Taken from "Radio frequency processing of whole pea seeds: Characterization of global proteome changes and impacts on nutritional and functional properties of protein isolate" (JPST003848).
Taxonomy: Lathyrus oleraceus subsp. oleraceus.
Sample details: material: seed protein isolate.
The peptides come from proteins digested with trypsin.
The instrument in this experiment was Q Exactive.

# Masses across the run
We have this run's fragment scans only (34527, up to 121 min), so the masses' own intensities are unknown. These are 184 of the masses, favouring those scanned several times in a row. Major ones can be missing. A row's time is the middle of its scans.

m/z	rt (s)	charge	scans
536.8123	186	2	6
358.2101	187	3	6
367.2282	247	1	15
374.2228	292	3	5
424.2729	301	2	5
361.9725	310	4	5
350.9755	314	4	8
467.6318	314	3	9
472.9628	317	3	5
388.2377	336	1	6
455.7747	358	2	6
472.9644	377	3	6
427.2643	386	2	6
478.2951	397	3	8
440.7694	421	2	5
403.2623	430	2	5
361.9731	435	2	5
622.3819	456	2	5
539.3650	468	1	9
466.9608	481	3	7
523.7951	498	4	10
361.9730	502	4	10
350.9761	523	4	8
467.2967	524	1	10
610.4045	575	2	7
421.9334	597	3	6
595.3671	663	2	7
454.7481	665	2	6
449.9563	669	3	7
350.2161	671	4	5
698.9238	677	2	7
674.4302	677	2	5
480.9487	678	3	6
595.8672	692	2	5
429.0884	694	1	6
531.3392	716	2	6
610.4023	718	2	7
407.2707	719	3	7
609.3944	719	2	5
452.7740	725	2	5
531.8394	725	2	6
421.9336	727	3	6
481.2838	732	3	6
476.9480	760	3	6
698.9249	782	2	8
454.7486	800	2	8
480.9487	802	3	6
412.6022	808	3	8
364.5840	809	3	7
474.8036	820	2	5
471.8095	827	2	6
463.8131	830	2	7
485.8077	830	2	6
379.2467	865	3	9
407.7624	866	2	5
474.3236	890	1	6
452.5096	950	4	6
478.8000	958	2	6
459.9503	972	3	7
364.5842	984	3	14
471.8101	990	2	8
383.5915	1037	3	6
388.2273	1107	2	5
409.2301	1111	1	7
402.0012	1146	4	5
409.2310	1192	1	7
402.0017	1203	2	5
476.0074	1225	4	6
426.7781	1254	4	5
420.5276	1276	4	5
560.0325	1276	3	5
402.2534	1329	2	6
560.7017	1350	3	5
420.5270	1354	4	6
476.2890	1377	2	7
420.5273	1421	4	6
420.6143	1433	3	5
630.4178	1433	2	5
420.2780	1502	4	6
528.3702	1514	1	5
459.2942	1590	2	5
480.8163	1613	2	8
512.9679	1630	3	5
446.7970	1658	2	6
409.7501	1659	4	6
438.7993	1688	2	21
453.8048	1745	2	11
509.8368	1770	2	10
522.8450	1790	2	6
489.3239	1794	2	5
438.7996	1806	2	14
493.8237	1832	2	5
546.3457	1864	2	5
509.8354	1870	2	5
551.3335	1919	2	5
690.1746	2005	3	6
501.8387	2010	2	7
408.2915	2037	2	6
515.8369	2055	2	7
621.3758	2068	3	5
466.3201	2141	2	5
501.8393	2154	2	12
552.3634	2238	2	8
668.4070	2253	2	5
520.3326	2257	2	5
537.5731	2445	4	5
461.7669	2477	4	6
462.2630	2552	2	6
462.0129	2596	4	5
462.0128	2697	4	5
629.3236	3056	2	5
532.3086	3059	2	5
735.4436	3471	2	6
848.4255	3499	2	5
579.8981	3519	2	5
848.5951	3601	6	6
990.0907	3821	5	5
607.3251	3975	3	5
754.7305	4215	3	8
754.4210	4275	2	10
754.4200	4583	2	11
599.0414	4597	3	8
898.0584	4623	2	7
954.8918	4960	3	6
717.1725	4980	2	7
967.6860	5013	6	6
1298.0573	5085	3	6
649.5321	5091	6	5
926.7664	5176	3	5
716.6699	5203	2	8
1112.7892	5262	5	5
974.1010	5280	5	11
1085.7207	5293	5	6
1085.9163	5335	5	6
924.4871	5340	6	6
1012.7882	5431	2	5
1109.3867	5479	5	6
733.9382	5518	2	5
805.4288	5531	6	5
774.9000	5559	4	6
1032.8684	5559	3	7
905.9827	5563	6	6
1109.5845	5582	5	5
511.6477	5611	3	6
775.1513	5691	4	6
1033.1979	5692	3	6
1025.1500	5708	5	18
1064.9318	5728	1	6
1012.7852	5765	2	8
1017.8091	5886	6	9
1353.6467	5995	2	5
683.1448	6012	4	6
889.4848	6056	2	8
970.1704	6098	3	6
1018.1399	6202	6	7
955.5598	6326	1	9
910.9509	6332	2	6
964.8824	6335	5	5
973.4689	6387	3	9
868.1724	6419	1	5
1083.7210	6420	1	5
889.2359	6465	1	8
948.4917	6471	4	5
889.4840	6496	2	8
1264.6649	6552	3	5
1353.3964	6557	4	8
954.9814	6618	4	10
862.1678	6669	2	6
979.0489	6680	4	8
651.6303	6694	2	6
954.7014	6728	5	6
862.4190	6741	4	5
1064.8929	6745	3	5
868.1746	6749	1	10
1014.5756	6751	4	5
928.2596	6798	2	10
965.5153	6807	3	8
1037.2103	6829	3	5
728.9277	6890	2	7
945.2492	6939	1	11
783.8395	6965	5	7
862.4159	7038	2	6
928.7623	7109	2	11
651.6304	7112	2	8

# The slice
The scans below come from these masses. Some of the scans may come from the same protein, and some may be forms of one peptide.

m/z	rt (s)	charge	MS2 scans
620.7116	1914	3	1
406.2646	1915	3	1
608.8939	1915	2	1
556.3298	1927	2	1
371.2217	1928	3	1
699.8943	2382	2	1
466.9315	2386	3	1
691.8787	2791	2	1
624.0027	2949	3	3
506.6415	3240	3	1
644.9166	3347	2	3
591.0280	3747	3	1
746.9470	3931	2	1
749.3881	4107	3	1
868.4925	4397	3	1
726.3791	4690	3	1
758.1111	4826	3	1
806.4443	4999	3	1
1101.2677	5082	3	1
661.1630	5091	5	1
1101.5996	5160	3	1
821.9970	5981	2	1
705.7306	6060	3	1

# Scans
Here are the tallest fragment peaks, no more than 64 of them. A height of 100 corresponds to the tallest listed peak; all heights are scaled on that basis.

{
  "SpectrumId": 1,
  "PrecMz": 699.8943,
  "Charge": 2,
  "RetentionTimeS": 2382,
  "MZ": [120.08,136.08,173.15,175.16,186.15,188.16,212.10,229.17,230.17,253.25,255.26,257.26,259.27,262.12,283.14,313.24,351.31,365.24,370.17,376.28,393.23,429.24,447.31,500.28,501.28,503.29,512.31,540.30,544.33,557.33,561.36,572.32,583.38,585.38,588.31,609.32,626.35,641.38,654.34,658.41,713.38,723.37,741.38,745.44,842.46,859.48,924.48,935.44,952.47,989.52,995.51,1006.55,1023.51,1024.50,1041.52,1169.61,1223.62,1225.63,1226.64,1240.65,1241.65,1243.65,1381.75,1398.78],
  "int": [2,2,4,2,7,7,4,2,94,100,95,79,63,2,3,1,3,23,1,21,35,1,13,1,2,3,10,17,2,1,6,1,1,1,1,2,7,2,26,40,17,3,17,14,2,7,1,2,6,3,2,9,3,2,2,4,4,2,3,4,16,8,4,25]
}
Proposed peptide: (+229.16)-YFNSPNAK(+229.16), 0.99
Protein: Protein disulfide-isomerase (KIW84_052612, A0A9D4WP68)
Fragment assignments: cleaved tag 230.17, y4 658.41, b1 393.23, b3 654.34, p 1398.78, a1 365.24, y1 376.28, b4 741.38, a4 713.38, b2 540.30, y5 745.44, y2 447.31, a2 512.31, y7 1006.55, y6 859.48, a3 626.35, y3 561.36, b6 952.47, b4-H2O 723.37, internal-PNA 283.14, y7-NH3 989.52, b7 1023.51, y6-NH3 842.46, a7 995.51, y3-NH3 544.33, imm F 120.08, y4-NH3 641.38, b6-NH3 935.44, imm Y 136.08, a6 924.48, internal-SPNA 370.17

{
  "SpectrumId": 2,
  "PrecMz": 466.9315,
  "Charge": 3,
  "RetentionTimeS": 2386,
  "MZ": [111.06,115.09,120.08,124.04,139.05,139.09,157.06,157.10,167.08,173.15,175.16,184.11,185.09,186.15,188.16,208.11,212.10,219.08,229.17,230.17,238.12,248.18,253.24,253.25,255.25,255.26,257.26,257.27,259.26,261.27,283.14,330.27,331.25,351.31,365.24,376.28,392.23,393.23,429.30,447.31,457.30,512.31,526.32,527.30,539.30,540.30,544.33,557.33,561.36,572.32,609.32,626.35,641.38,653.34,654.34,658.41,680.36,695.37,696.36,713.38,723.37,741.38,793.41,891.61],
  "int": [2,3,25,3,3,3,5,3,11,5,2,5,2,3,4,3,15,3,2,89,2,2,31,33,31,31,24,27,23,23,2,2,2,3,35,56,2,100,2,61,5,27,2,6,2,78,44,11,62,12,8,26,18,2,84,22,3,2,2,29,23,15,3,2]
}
The same neutral mass as scan 1, in a different charge state and at about the same time. Recurring here: scan 1's b1, b2, b3, b4, y1, y2, y3 and y4.
Proposed peptide: (+229.16)-YFNSPNAK(+229.16), 0.99
Protein: Protein disulfide-isomerase (KIW84_052612, A0A9D4WP68)
Fragment assignments: b1 393.23, cleaved tag 230.17, b3 654.34, b2 540.30, y3 561.36, y2 447.31, y1 376.28, y3-NH3 544.33, a1 365.24, a4 713.38, a2 512.31, a3 626.35, imm F 120.08, b4-H2O 723.37, y4 658.41, y4-NH3 641.38, b4 741.38, internal-PN 212.10, internal-SP-H2O 167.08, internal-PN-CO 184.11, internal-SP-CO 157.10, internal-PNA 283.14, y2-H2O 429.30, internal-SP 185.09

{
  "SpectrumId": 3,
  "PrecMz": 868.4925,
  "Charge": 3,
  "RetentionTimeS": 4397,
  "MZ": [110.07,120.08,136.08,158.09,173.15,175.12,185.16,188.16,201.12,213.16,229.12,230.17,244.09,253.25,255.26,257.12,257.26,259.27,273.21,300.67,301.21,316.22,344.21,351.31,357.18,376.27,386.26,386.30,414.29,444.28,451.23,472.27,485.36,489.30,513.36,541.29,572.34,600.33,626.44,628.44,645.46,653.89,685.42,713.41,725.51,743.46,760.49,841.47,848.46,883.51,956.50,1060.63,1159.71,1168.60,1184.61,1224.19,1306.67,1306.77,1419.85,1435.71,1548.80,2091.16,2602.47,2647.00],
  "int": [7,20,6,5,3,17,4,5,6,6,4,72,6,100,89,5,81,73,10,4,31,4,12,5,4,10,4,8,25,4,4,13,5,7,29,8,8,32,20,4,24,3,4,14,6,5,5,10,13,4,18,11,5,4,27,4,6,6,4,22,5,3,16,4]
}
Proposed peptide: (+229.16)-NQQLQDLDIFVNSVDIK(+229.16)VG, 0.99
Protein: Provicilin (P02854)
Fragment assignments: cleaved tag 230.17, b3 600.33, b8 1184.61, y4 645.46, imm F 120.08, b6 956.50, b4 713.41, b2 472.27, b1 344.21, y8 1060.63, b5 841.47, a3 572.34, y10 1306.77, y9 1159.71, y5-NH3 743.46, y5 760.49, a4 685.42, internal-LQD 357.18, y11 1419.85, a1 316.22, a2 444.28, y4-NH3 628.44, y10++ 653.89

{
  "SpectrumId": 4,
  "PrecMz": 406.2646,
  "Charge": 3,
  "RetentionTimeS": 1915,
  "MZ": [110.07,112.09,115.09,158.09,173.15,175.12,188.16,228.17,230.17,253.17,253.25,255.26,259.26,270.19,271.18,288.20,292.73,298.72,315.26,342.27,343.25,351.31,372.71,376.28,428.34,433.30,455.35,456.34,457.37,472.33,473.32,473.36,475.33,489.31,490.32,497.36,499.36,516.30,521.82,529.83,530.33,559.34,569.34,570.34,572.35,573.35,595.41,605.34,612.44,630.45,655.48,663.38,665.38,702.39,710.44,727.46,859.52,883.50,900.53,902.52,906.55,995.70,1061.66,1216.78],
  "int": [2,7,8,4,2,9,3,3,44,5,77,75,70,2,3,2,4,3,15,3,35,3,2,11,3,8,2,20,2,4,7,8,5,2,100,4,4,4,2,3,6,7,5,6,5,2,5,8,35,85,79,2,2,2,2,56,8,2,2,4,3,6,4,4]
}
Proposed peptide: (+229.16)-ILRN(+0.98)GGK(+229.16), 0.99
Protein: Protein disulfide-isomerase (KIW84_052612, A0A9D4WP68)
Fragment assignments: y3 490.32, b4 727.46, cleaved tag 230.17, b1 343.25, b3 612.44, b2 456.34, a1 315.26, y1 376.28, y2 433.30, y4 605.34, imm R-NH3 112.09, b3-NH3 595.41, p 1216.78, a2 428.34, b4-NH3 710.44, y5-NH3++ 372.71

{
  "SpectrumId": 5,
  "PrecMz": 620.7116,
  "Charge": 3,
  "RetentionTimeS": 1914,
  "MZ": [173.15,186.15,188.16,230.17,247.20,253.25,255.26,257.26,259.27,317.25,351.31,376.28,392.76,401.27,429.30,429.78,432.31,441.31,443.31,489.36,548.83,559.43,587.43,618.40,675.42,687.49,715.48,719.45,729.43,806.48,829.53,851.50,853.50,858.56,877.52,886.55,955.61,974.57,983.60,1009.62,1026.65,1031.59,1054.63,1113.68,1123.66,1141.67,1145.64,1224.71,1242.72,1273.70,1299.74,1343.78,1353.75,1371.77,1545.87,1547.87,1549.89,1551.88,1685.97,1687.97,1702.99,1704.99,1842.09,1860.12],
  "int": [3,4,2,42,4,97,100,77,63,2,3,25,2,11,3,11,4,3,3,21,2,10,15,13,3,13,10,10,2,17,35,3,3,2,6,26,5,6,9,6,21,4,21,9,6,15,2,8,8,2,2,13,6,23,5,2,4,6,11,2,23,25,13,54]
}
Proposed peptide: (+229.16)-K(+229.16)QNGPASTEIK(+229.16), 0.99
Protein: Protein disulfide-isomerase (KIW84_052612, A0A9D4WP68)
Fragment assignments: p 1860.12, cleaved tag 230.17, b3 829.53, b4 886.55, y1 376.28, b9 1371.77, y2 489.36, b6 1054.63, a6 1026.65, y5 806.48, b1 587.43, b7 1141.67, y3 618.40, a2 687.49, a9 1343.78, y4 719.45, b2 715.48, a1 559.43, b5 983.60, a7 1113.68, b8-H2O 1224.71, b8 1242.72, y7 974.57, b9-H2O 1353.75, y6 877.52, b7-H2O 1123.66, a5 955.61, y8 1031.59, y9 1145.64, a4 858.56, y10 1273.70

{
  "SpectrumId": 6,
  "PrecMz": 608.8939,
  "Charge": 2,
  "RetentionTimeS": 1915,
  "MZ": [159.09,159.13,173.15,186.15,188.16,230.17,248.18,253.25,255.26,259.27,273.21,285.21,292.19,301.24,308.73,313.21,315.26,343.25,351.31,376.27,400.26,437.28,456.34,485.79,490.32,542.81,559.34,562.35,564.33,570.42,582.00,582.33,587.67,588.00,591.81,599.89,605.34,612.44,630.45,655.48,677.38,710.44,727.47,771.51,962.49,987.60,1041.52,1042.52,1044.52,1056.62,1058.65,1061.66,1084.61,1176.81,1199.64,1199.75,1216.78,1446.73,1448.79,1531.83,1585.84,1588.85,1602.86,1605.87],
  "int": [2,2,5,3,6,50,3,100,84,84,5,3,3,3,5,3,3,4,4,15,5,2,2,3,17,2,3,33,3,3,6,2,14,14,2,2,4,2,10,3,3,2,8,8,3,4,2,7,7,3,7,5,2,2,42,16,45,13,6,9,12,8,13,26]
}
Same neutral mass as scan 4, at another charge and at about the same time. The peaks in common include that scan's b1, b2, b3, b4, y1, y3 and y4.
Proposed peptide: (+229.16)-ILRN(+0.98)GGK(+229.16), 0.65
Protein: Protein disulfide-isomerase (KIW84_052612, A0A9D4WP68), if the peptide is right
Fragment assignments: cleaved tag 230.17, p 1216.78, y3 490.32, y1 376.27, b4 727.47, b1 343.25, y4 605.34, a1 315.26, b4-NH3 710.44, p-H2O++ 599.89, b2 456.34, b3 612.44

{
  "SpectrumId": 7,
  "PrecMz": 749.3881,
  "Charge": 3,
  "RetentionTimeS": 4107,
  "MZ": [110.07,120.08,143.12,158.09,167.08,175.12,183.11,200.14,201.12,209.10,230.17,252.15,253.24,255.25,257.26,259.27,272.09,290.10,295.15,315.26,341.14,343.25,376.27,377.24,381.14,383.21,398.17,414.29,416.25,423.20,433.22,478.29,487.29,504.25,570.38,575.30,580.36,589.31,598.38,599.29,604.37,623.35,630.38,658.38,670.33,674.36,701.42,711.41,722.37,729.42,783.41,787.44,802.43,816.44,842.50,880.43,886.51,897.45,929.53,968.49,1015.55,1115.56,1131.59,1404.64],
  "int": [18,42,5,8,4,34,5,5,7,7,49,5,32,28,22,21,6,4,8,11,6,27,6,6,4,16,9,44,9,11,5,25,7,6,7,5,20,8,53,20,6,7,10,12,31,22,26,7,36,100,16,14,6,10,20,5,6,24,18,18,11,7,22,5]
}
Proposed peptide: (+229.16)-IAPSMLSSDFANLASEAHR, 0.99
Protein: Ribulose-phosphate 3-epimerase (KIW84_035342, A0A9D4Y0X8)
Fragment assignments: b5 729.42, b4 598.38, cleaved tag 230.17, b2 414.29, imm F 120.08, y1 175.12, y6 670.33, b1 343.25, a5 701.42, y8 897.45, b9 1131.59, b6 842.50, y5 599.29, b4-H2O 580.36, imm H 110.07, y9 968.49, b7 929.53, y3 383.21, y7 783.41, a1 315.26, y2-NH3 295.15, y1-NH3 158.09, b5-H2O 711.41, internal-AH 209.10, a4 570.38, y10 1115.56, internal-LS 201.12, internal-SSD-H2O 272.09, y13 1404.64, internal-LS-H2O 183.11, y8-NH3 880.43, internal-SSD 290.10

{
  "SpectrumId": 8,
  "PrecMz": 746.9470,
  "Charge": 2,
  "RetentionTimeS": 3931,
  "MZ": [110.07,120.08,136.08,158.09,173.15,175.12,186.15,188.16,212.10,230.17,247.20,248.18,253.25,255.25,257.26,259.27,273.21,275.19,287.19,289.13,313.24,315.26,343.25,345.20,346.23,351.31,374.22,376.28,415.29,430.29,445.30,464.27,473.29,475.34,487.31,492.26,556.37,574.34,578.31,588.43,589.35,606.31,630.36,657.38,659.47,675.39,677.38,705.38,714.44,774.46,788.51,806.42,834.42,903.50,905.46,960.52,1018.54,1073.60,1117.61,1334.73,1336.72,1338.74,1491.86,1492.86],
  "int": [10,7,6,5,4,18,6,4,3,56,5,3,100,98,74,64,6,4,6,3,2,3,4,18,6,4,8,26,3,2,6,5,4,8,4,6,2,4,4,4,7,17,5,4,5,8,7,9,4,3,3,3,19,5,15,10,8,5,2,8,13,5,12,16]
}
Proposed peptide: (+229.16)-DFNVEALVK(+229.16), 0.99
Protein: Protein disulfide-isomerase (KIW84_052612, A0A9D4WP68)
Fragment assignments: cleaved tag 230.17, y1 376.28, b5 834.42, b1 345.20, b3 606.31, b6 905.46, b4 705.38, y2 475.34, b7 1018.54, a4 677.38, imm F 120.08, b2 492.26, y4 659.47, a2 464.27, y3 588.43, a3 578.31, y5 788.51, a5 806.42, b8 1117.61

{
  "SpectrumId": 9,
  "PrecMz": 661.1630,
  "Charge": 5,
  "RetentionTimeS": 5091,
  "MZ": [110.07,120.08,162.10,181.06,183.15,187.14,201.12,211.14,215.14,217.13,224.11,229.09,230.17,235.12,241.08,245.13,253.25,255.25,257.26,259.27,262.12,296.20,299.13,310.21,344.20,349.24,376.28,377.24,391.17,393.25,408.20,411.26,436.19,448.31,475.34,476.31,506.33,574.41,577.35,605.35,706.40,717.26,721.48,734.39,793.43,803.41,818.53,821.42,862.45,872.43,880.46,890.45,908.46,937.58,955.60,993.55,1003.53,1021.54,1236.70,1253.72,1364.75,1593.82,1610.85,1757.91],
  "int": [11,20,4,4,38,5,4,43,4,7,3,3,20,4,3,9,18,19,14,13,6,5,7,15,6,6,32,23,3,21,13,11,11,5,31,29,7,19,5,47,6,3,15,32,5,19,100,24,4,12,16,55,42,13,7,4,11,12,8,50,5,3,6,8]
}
Proposed peptide: (+229.16)-FVEESSIPLVTIFNNEPSNHPFVVK(+229.16), 0.99
Protein: Protein disulfide-isomerase (KIW84_052612, A0A9D4WP68)
Fragment assignments: y5 818.53, b6-H2O 890.45, y9 1253.72, b3 605.35, internal-IP 211.14, b6 908.46, internal-IP-CO 183.15, y1 376.28, b4 734.39, y2 475.34, b2 476.31, b5 821.42, b1 377.24, imm F 120.08, cleaved tag 230.17, y3 574.41, b5-H2O 803.41, a6 880.46, y4 721.48, internal-PLV 310.21, b7 1021.54, internal-PSNH 436.19, imm H 110.07, internal-SIPL 411.26, b7-H2O 1003.53, internal-PF 245.13, y13 1757.91, y9-NH3 1236.70, y6 955.60, internal-PF-CO 217.13, internal-PSN 299.13, internal-FN 262.12, a4 706.40, y12 1610.85, internal-PFV 344.20, a1 349.24, internal-TI-CO 187.14, y10-H2O 1364.75, a2 448.31, a5 793.43, a3 577.35, a7 993.55, internal-HP 235.12, internal-SI 201.12, internal-TI 215.14, internal-NN 229.09, y12-NH3 1593.82

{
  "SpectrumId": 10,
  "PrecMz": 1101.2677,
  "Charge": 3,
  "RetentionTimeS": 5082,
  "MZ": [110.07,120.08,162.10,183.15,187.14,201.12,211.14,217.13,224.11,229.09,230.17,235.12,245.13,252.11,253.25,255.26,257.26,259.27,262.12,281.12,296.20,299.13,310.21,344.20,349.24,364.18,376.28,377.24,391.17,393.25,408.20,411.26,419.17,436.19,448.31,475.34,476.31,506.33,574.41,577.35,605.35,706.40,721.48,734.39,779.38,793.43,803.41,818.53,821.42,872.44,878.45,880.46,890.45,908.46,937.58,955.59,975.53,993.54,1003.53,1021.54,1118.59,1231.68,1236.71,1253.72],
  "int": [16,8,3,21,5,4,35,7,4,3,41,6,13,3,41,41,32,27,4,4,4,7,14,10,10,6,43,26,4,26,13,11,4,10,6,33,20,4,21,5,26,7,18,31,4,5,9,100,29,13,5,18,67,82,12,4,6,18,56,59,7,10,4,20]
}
Same neutral mass as scan 9, at another charge and at about the same time. Shared peaks include that scan's b7, y1, y2, y3, y4, y5, y6 and y9.
Proposed peptide: (+229.16)-FVEESSIPLVTIFNNEPSNHPFVVK(+229.16), 0.99
Protein: Protein disulfide-isomerase (KIW84_052612, A0A9D4WP68)
Fragment assignments: y5 818.53, b6 908.46, b6-H2O 890.45, b7 1021.54, b7-H2O 1003.53, y1 376.28, cleaved tag 230.17, internal-IP 211.14, y2 475.34, b4 734.39, b5 821.42, b1 377.24, b3 605.35, internal-IP-CO 183.15, y3 574.41, b2 476.31, y9 1253.72, a7 993.54, y4 721.48, a6 880.46, imm H 110.07, internal-PLV 310.21, internal-PF 245.13, internal-SIPL 411.26, b9 1231.68, internal-PFV 344.20, a1 349.24, internal-PSNH 436.19, b5-H2O 803.41, imm F 120.08, internal-PSN 299.13, a4 706.40, b8 1118.59, internal-PF-CO 217.13, a2 448.31, internal-HP 235.12, a5 793.43, a3 577.35, y6 955.59, internal-PSN-H2O 281.12, internal-FN 262.12, internal-SI 201.12, internal-NH-CO 224.11, internal-NN 229.09, internal-NH 252.11

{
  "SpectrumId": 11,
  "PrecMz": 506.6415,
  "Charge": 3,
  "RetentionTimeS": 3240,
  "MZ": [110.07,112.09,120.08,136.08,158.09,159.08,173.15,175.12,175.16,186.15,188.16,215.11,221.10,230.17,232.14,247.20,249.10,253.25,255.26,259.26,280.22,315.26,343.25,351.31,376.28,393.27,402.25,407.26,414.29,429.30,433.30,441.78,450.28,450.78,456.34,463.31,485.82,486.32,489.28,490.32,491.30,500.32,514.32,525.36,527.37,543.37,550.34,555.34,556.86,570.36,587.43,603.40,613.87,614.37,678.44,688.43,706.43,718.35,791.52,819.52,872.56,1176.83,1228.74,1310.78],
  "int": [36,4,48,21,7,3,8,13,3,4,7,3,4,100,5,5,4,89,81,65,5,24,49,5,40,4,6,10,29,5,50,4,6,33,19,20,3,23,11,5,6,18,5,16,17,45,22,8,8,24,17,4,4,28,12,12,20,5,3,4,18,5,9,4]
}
Proposed peptide: (+229.16)-ILSYIEHGK(+229.16), 0.98
Protein: Aldehyde dehydrogenase 1 (KIW84_011059, A0A9D4YQ55)
Fragment assignments: cleaved tag 230.17, y2 433.30, b1 343.25, b3 543.37, y1 376.28, imm H 110.07, a1 315.26, y3 570.36, imm Y 136.08, b4 706.43, b2 456.34, b3-H2O 525.36, a4 678.44, b4-H2O 688.43, b5 819.52, a5 791.52

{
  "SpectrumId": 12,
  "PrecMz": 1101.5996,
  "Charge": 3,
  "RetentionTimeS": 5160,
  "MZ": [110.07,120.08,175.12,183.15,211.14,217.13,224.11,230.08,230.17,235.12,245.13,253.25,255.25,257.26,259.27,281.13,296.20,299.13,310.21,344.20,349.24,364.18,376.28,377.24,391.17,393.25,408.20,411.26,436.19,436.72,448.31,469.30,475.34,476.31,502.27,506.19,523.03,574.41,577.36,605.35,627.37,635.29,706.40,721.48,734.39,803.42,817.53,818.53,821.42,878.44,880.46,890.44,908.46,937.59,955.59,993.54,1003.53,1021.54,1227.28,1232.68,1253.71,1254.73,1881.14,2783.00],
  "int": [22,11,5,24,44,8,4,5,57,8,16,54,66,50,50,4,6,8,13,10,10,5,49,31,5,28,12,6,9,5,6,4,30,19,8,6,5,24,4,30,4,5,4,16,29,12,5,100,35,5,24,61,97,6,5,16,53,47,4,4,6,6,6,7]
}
Proposed peptide: (+229.16)-FVEESSIPLVTIFNNEPSNHPFVVK(+229.16) at M+1, 0.60 or (+229.16)-FVEESSIPLVTIFNNEPSDHPFVVK(+229.16), 0.30
Protein: Protein disulfide-isomerase (KIW84_052612, A0A9D4WP68), if the peptide is right
Fragment assignments (first sequence): y5 818.53, b6 908.46, b6-H2O 890.44, cleaved tag 230.17, b7-H2O 1003.53, y1 376.28, b7 1021.54, internal-IP 211.14, b5 821.42, b1 377.24, y2 475.34, b3 605.35, b4 734.39, internal-IP-CO 183.15, a6 880.46, y3 574.41, imm H 110.07, b2 476.31, y4 721.48, internal-PF 245.13, a7 993.54, internal-PLV 310.21, b5-H2O 803.42, imm F 120.08, a1 349.24, internal-PFV 344.20, internal-PSNH 436.19, internal-PF-CO 217.13, internal-PSN 299.13, internal-HP 235.12, a2 448.31, internal-SIPL 411.26, y9 1253.71, y6 955.59, a3 577.36, a4 706.40, y20-NH3++ 1232.68, y9++ 627.37, internal-PSN-H2O 281.13

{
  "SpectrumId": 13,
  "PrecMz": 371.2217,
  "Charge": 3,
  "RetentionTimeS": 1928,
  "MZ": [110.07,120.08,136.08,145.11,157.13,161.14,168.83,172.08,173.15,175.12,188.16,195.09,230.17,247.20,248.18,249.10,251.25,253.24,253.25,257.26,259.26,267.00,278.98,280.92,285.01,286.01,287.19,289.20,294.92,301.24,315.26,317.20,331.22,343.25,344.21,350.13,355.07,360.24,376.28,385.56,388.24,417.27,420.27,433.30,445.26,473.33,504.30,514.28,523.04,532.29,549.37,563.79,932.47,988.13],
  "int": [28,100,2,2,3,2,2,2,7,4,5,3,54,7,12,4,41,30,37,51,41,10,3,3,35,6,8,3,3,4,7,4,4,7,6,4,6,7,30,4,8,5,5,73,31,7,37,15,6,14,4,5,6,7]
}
Proposed peptide: (+229.16)-GTGSFGK(+229.16), 0.99
Protein: Ribosomal protein L37 (KIW84_058215, A0A9D5APY5)
Fragment assignments: imm F 120.08, y2 433.30, cleaved tag 230.17, a4 504.30, b3 445.26, y1 376.28, b4-H2O 514.28, b4 532.29, b1 287.19, b2 388.24, a2 360.24, a3 417.27

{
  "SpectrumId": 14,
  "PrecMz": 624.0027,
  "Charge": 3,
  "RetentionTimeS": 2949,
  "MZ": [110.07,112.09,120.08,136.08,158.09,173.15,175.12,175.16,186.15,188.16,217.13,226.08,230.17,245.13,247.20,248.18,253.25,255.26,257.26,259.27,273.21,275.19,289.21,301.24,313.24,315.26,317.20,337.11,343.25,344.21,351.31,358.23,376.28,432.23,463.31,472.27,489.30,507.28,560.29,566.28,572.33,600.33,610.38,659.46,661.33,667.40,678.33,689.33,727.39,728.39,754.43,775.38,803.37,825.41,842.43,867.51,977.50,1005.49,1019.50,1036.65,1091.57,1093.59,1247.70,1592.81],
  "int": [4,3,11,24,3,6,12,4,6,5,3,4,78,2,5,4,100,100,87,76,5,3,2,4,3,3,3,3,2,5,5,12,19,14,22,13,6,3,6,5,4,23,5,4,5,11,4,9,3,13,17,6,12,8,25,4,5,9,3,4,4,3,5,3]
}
Proposed peptide: no peptide assigned

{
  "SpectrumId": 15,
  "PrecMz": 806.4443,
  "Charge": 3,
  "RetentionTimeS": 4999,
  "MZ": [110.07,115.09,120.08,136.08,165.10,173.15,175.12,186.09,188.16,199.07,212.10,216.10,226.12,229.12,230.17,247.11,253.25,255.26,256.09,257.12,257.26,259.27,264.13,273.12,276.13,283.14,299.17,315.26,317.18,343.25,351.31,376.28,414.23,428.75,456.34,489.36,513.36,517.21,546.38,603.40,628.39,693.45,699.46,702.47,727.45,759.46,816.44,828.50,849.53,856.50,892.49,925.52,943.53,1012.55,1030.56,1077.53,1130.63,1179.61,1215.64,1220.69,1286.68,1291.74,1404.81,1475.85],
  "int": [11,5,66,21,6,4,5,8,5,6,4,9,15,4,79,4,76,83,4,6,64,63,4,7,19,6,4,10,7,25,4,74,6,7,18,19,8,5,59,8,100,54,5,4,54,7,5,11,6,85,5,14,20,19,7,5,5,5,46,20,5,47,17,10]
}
Proposed peptide: (+229.16)-LIGDVESSQGAFQYFGLK(+229.16), 0.99
Protein: Protein disulfide-isomerase (KIW84_052612, A0A9D4WP68)
Fragment assignments: b4 628.39, b6 856.50, cleaved tag 230.17, y1 376.28, imm F 120.08, y3 546.38, y4 693.45, b5 727.45, b10 1215.64, b1 343.25, imm Y 136.08, b7 943.53, y2 489.36, internal-FQ 276.13, b8-H2O 1012.55, b2 456.34, b7-H2O 925.52, a6 828.50, a1 315.26, internal-SQ 216.10, b3 513.36, internal-QG 186.09, b8 1030.56, internal-SQG 273.12, internal-QGA 257.12, a5 699.46, b11 1286.68, internal-VE 229.12

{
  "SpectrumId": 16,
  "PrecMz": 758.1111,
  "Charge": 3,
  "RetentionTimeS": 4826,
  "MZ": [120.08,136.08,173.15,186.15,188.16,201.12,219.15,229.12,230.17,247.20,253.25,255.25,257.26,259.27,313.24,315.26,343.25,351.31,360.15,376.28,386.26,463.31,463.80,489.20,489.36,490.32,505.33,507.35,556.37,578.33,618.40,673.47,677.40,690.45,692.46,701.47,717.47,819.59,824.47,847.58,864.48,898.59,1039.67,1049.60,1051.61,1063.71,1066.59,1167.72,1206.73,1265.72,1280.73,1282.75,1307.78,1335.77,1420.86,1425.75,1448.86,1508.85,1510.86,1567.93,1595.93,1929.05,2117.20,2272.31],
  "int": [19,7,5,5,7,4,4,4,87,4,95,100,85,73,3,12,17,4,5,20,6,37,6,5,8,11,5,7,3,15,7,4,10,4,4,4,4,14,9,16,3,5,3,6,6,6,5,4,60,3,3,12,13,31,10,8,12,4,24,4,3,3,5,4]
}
Proposed peptide: (+229.16)-LFK(+229.16)PFDELFVDSK(+229.16), 0.99
Protein: Protein disulfide-isomerase (KIW84_052612, A0A9D4WP68)
Fragment assignments: cleaved tag 230.17, b6 1206.73, y2 463.31, b7 1335.77, y1 376.28, imm F 120.08, b1 343.25, b3 847.58, y3 578.33, a3 819.59, a7 1307.78, a1 315.26, b8 1448.86, b2 490.32, y4 677.40, a8 1420.86, y5 824.47, y10 1425.75, internal-PFD 360.15, internal-PFDE 489.20, y7 1066.59, a9 1567.93, p 2272.31, b9 1595.93

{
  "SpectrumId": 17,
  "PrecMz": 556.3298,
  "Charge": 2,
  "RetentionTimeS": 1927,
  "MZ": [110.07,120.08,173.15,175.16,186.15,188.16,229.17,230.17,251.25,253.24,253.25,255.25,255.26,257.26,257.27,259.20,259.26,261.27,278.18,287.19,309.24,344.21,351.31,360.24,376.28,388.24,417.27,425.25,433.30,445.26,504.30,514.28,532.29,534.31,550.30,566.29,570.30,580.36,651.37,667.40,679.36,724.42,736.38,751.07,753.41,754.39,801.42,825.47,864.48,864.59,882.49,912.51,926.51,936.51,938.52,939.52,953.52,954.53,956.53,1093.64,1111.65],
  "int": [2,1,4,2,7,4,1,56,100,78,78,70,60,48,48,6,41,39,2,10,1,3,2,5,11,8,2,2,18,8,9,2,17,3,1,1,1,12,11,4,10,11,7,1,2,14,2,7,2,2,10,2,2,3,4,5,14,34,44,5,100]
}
Same neutral mass as scan 13, at another charge and at about the same time. The peaks in common include that scan's b1, b2, b3, b4, y1 and y2.
Proposed peptide: (+229.16)-GTGSFGK(+229.16), 0.90
Protein: Ribosomal protein L37 (KIW84_058215, A0A9D5APY5)
Fragment assignments: p 1111.65, cleaved tag 230.17, y2 433.30, b4 532.29, y3 580.36, y1 376.28, y5 724.42, a5 651.37, b1 287.19, b5 679.36, a4 504.30, b3 445.26, b2 388.24, y6 825.47, b6 736.38, a1 259.20, a2 360.24, y4 667.40, a3 417.27, b4-H2O 514.28, imm F 120.08

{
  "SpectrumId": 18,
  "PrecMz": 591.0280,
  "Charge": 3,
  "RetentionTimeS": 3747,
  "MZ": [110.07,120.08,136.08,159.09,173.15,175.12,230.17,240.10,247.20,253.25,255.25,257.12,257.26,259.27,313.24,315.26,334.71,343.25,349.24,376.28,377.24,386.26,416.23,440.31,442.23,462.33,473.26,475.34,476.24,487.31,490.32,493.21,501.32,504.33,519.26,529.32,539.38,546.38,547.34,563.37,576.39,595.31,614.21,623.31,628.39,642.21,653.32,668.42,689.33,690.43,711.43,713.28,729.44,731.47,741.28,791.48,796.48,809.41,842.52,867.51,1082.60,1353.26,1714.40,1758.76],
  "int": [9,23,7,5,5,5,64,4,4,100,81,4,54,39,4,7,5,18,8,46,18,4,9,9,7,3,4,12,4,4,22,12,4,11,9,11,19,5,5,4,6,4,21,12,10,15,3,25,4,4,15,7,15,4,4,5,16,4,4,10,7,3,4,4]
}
Proposed peptide: (+229.16)-LPVEQAITNTVK(+229.16), 0.99
Protein: ToMV susceptible protein tm-1(GCR26) (KIW84_042900, A0A9D4XC46)
Fragment assignments: cleaved tag 230.17, y1 376.28, b4 668.42, b3 539.38, b1 343.25, b5 796.48, y2 475.34, b6 867.51, b2 440.31, internal-EQAI 442.23, a1 315.26, y3 576.39, y5 791.48, y4 690.43

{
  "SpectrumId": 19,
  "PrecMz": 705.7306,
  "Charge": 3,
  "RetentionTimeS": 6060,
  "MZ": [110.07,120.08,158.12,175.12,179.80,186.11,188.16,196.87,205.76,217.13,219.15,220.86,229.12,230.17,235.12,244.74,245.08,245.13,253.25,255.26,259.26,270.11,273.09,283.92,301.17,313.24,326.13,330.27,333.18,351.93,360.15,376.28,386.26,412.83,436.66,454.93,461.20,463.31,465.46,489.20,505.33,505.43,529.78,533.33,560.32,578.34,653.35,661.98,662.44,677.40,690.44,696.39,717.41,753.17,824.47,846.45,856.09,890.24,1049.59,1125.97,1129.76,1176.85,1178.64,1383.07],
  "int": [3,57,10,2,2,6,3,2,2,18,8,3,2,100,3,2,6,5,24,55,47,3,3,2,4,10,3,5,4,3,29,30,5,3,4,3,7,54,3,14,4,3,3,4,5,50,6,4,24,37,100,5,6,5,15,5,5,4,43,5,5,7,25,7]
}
Relative to scan 16, this peptide measures about 157.14 Da lighter. Shared peaks include that scan's y1, y2, y3, y4 and y5. Shifted by that mass: that scan's b3 to 690.44, b6 to 1049.59, b7 to 1178.64.
Proposed peptide: (+229.16)-LFK(+72.02)PFDELFVDSK(+229.16), 0.75
Protein: Protein disulfide-isomerase (KIW84_052612, A0A9D4WP68), if the peptide is right
Fragment assignments: cleaved tag 230.17, b3 690.44, imm F 120.08, y2 463.31, y3 578.34, b6 1049.59, y4 677.40, y1 376.28, internal-PFD 360.15, b7 1178.64, a3 662.44, internal-PF-CO 217.13, y5 824.47, internal-PFDE 489.20, internal-DE 245.08, internal-PF 245.13, y3-H2O 560.32

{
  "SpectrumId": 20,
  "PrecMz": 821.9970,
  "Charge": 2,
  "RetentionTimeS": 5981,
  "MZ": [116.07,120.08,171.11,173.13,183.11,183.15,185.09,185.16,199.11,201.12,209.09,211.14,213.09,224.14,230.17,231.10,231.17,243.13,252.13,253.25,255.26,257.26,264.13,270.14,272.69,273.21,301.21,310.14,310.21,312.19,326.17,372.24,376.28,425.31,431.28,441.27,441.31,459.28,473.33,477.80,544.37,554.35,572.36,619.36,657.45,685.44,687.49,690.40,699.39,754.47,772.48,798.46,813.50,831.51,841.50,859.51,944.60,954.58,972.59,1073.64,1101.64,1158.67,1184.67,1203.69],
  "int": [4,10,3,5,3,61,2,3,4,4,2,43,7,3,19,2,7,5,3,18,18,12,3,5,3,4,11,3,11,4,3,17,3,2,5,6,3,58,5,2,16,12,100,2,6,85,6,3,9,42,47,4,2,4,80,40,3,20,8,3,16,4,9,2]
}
Proposed peptide: (+229.16)-AASILSSLETPIVL, 0.99
Protein: Protein disulfide-isomerase (KIW84_052612, A0A9D4WP68)
Fragment assignments: b4 572.36, b5 685.44, b7-H2O 841.50, internal-PI-CO 183.15, b3 459.28, b6 772.48, internal-PI 211.14, b6-H2O 754.47, b7 859.51, b8-H2O 954.58, cleaved tag 230.17, b2 372.24, a4 544.37, b9 1101.64, b4-H2O 554.35, internal-PIV 310.21, b1 301.21, b10-H2O 1184.67, b8 972.59, internal-ET-H2O 213.09, y2 231.17, b3-H2O 441.27, a5 657.45, a3 431.28, internal-SI-CO 173.13, internal-LE 243.13, a7 831.51, internal-TPI 312.19, internal-SI 201.12, a1 273.21, internal-TP 199.11, y4 441.31, internal-TP-CO 171.11, a9 1073.64, internal-SI-H2O 183.11, a8 944.60, internal-ET 231.10

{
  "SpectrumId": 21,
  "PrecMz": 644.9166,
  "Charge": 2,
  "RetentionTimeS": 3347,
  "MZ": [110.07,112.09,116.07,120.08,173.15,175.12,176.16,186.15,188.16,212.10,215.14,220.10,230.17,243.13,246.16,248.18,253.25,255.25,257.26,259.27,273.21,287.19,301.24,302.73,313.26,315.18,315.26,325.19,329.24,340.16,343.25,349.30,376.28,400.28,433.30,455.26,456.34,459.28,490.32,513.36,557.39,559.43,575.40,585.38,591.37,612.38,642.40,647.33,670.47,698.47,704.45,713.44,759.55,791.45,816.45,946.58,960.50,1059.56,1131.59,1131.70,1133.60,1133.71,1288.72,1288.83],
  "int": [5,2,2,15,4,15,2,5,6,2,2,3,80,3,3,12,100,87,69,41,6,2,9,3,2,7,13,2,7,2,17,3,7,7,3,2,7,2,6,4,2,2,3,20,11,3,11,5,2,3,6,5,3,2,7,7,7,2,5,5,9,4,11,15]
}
Proposed peptide: (+229.16)-ILEITGGK(+229.16), 0.80 or (+229.16)-LLEITGGK(+229.16), 0.10
Protein: Enoyl reductase (ER) domain-containing protein (KIW84_071086, A0A9D4ZVF1)
Fragment assignments (first sequence): cleaved tag 230.17, b3 585.38, b1 343.25, p 1288.83, a1 315.26, y4 591.37, y7 946.58, b2 456.34, y1 376.28, y3 490.32, y5 704.45, b4 698.47, y2 433.30, a4 670.47, a3 557.39

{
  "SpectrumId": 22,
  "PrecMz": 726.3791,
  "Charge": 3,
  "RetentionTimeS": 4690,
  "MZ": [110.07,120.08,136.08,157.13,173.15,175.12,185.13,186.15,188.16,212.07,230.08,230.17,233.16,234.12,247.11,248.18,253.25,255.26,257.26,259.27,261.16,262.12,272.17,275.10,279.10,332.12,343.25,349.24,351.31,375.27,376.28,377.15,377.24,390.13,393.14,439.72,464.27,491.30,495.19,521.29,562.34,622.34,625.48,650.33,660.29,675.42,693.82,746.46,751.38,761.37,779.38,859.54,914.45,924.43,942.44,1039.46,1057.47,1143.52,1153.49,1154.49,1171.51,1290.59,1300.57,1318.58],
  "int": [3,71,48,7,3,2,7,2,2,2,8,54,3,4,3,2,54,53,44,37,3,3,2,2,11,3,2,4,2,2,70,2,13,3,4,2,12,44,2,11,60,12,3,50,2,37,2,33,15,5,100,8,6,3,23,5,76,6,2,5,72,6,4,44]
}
Proposed peptide: (+229.16)-FSGEEYDNFLALADK(+229.16), 0.99
Protein: Protein disulfide-isomerase (KIW84_052612, A0A9D4WP68)
Fragment assignments: b5 779.38, b7 1057.47, b8 1171.51, imm F 120.08, y1 376.28, y3 562.34, cleaved tag 230.17, b4 650.33, imm Y 136.08, y2 491.30, b9 1318.58, y4 675.42, y5 746.46, b6 942.44, a5 751.38, b1 377.24, b2 464.27, a4 622.34, b3 521.29, internal-YD 279.10, y6 859.54, internal-DN 230.08, internal-LA-CO 157.13, internal-LA 185.13, a8 1143.52, a6 914.45, a9 1290.59, b7-H2O 1039.46, b5-H2O 761.37, b8-NH3 1154.49, a1 349.24, internal-YDN 393.14, b9-H2O 1300.57, internal-NF-CO 234.12, internal-FL-CO 233.16, b6-H2O 924.43, internal-FL 261.16, internal-NF 262.12, internal-DNF 377.15, b8-H2O 1153.49

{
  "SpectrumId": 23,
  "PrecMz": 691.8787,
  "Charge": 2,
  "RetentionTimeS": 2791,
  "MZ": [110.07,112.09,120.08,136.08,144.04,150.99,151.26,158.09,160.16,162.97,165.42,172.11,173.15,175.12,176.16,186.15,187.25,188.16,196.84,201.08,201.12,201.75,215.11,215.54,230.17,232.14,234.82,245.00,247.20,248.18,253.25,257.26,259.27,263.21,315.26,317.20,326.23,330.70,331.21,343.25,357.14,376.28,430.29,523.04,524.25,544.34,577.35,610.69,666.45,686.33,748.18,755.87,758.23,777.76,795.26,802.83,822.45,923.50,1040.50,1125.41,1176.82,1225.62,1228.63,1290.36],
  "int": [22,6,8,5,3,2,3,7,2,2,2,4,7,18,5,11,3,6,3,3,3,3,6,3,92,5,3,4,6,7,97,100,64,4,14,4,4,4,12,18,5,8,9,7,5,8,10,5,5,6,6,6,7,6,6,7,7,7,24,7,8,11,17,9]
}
Proposed peptide: (+229.16)-ISFTGSTEVGR, 0.99
Protein: Aldehyde dehydrogenase 1 (KIW84_011059, A0A9D4YQ55)
Fragment assignments: cleaved tag 230.17, y10 1040.50, b1 343.25, y1 175.12, a1 315.26, y3 331.21, b3 577.35, b2 430.29, imm F 120.08, b7 923.50, y1-NH3 158.09, b6 822.45, y2-NH3 215.11, imm R-NH3 112.09, y2 232.14

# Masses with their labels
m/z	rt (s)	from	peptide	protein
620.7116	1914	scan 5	(+229.16)-K(+229.16)QNGPASTEIK(+229.16)	Protein disulfide-isomerase (A0A9D4WP68)
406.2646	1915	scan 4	(+229.16)-ILRN(+0.98)GGK(+229.16)	Protein disulfide-isomerase (A0A9D4WP68)
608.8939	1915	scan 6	(+229.16)-ILRN(+0.98)GGK(+229.16) (uncertain)	Protein disulfide-isomerase (A0A9D4WP68), if the peptide is right
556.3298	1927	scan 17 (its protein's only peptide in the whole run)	(+229.16)-GTGSFGK(+229.16)	Ribosomal protein L37 (A0A9D5APY5) (rests on one peptide)
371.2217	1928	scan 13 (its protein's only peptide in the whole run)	(+229.16)-GTGSFGK(+229.16)	Ribosomal protein L37 (A0A9D5APY5) (rests on one peptide)
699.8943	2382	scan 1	(+229.16)-YFNSPNAK(+229.16)	Protein disulfide-isomerase (A0A9D4WP68)
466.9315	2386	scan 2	(+229.16)-YFNSPNAK(+229.16)	Protein disulfide-isomerase (A0A9D4WP68)
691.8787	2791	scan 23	(+229.16)-ISFTGSTEVGR	Aldehyde dehydrogenase 1 (A0A9D4YQ55)
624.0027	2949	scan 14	unknown	-
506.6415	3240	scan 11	(+229.16)-ILSYIEHGK(+229.16)	Aldehyde dehydrogenase 1 (A0A9D4YQ55)
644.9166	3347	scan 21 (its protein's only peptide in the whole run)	(+229.16)-ILEITGGK(+229.16) (I or L uncertain)	Enoyl reductase (ER) domain-containing protein (A0A9D4ZVF1) (rests on one peptide)
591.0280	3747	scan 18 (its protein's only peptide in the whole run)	(+229.16)-LPVEQAITNTVK(+229.16)	ToMV susceptible protein tm-1(GCR26) (A0A9D4XC46) (rests on one peptide)
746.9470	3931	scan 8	(+229.16)-DFNVEALVK(+229.16)	Protein disulfide-isomerase (A0A9D4WP68)
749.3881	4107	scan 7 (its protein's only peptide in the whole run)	(+229.16)-IAPSMLSSDFANLASEAHR	Ribulose-phosphate 3-epimerase (A0A9D4Y0X8) (rests on one peptide)
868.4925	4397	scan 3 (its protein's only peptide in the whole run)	(+229.16)-NQQLQDLDIFVNSVDIK(+229.16)VG	Provicilin (P02854) (rests on one peptide)
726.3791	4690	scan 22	(+229.16)-FSGEEYDNFLALADK(+229.16)	Protein disulfide-isomerase (A0A9D4WP68)
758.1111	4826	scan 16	(+229.16)-LFK(+229.16)PFDELFVDSK(+229.16)	Protein disulfide-isomerase (A0A9D4WP68)
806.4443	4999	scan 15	(+229.16)-LIGDVESSQGAFQYFGLK(+229.16)	Protein disulfide-isomerase (A0A9D4WP68)
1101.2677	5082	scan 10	(+229.16)-FVEESSIPLVTIFNNEPSNHPFVVK(+229.16)	Protein disulfide-isomerase (A0A9D4WP68)
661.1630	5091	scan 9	(+229.16)-FVEESSIPLVTIFNNEPSNHPFVVK(+229.16)	Protein disulfide-isomerase (A0A9D4WP68)
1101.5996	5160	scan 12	(+229.16)-FVEESSIPLVTIFNNEPSNHPFVVK(+229.16) at M+1 (uncertain)	Protein disulfide-isomerase (A0A9D4WP68), if the peptide is right
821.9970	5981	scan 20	(+229.16)-AASILSSLETPIVL	Protein disulfide-isomerase (A0A9D4WP68)
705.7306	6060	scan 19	(+229.16)-LFK(+72.02)PFDELFVDSK(+229.16) (uncertain)	Protein disulfide-isomerase (A0A9D4WP68), if the peptide is right

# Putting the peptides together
- Scans 1, 2, 4, 5, 8, 9, 10, 15, 16, 20 and 22: 9 peptides of Protein disulfide-isomerase (KIW84_052612, A0A9D4WP68). These scans cover residues 73-86, 113-119, 139-149, 172-186, 216-270 and 304-321 of its 510 residues. Scans 6, 12 and 19 may belong here too.
- Scans 11 and 23: 2 peptides of Aldehyde dehydrogenase 1 (KIW84_011059, A0A9D4YQ55). These scans cover residues 266-276 and 378-386 of its 526 residues.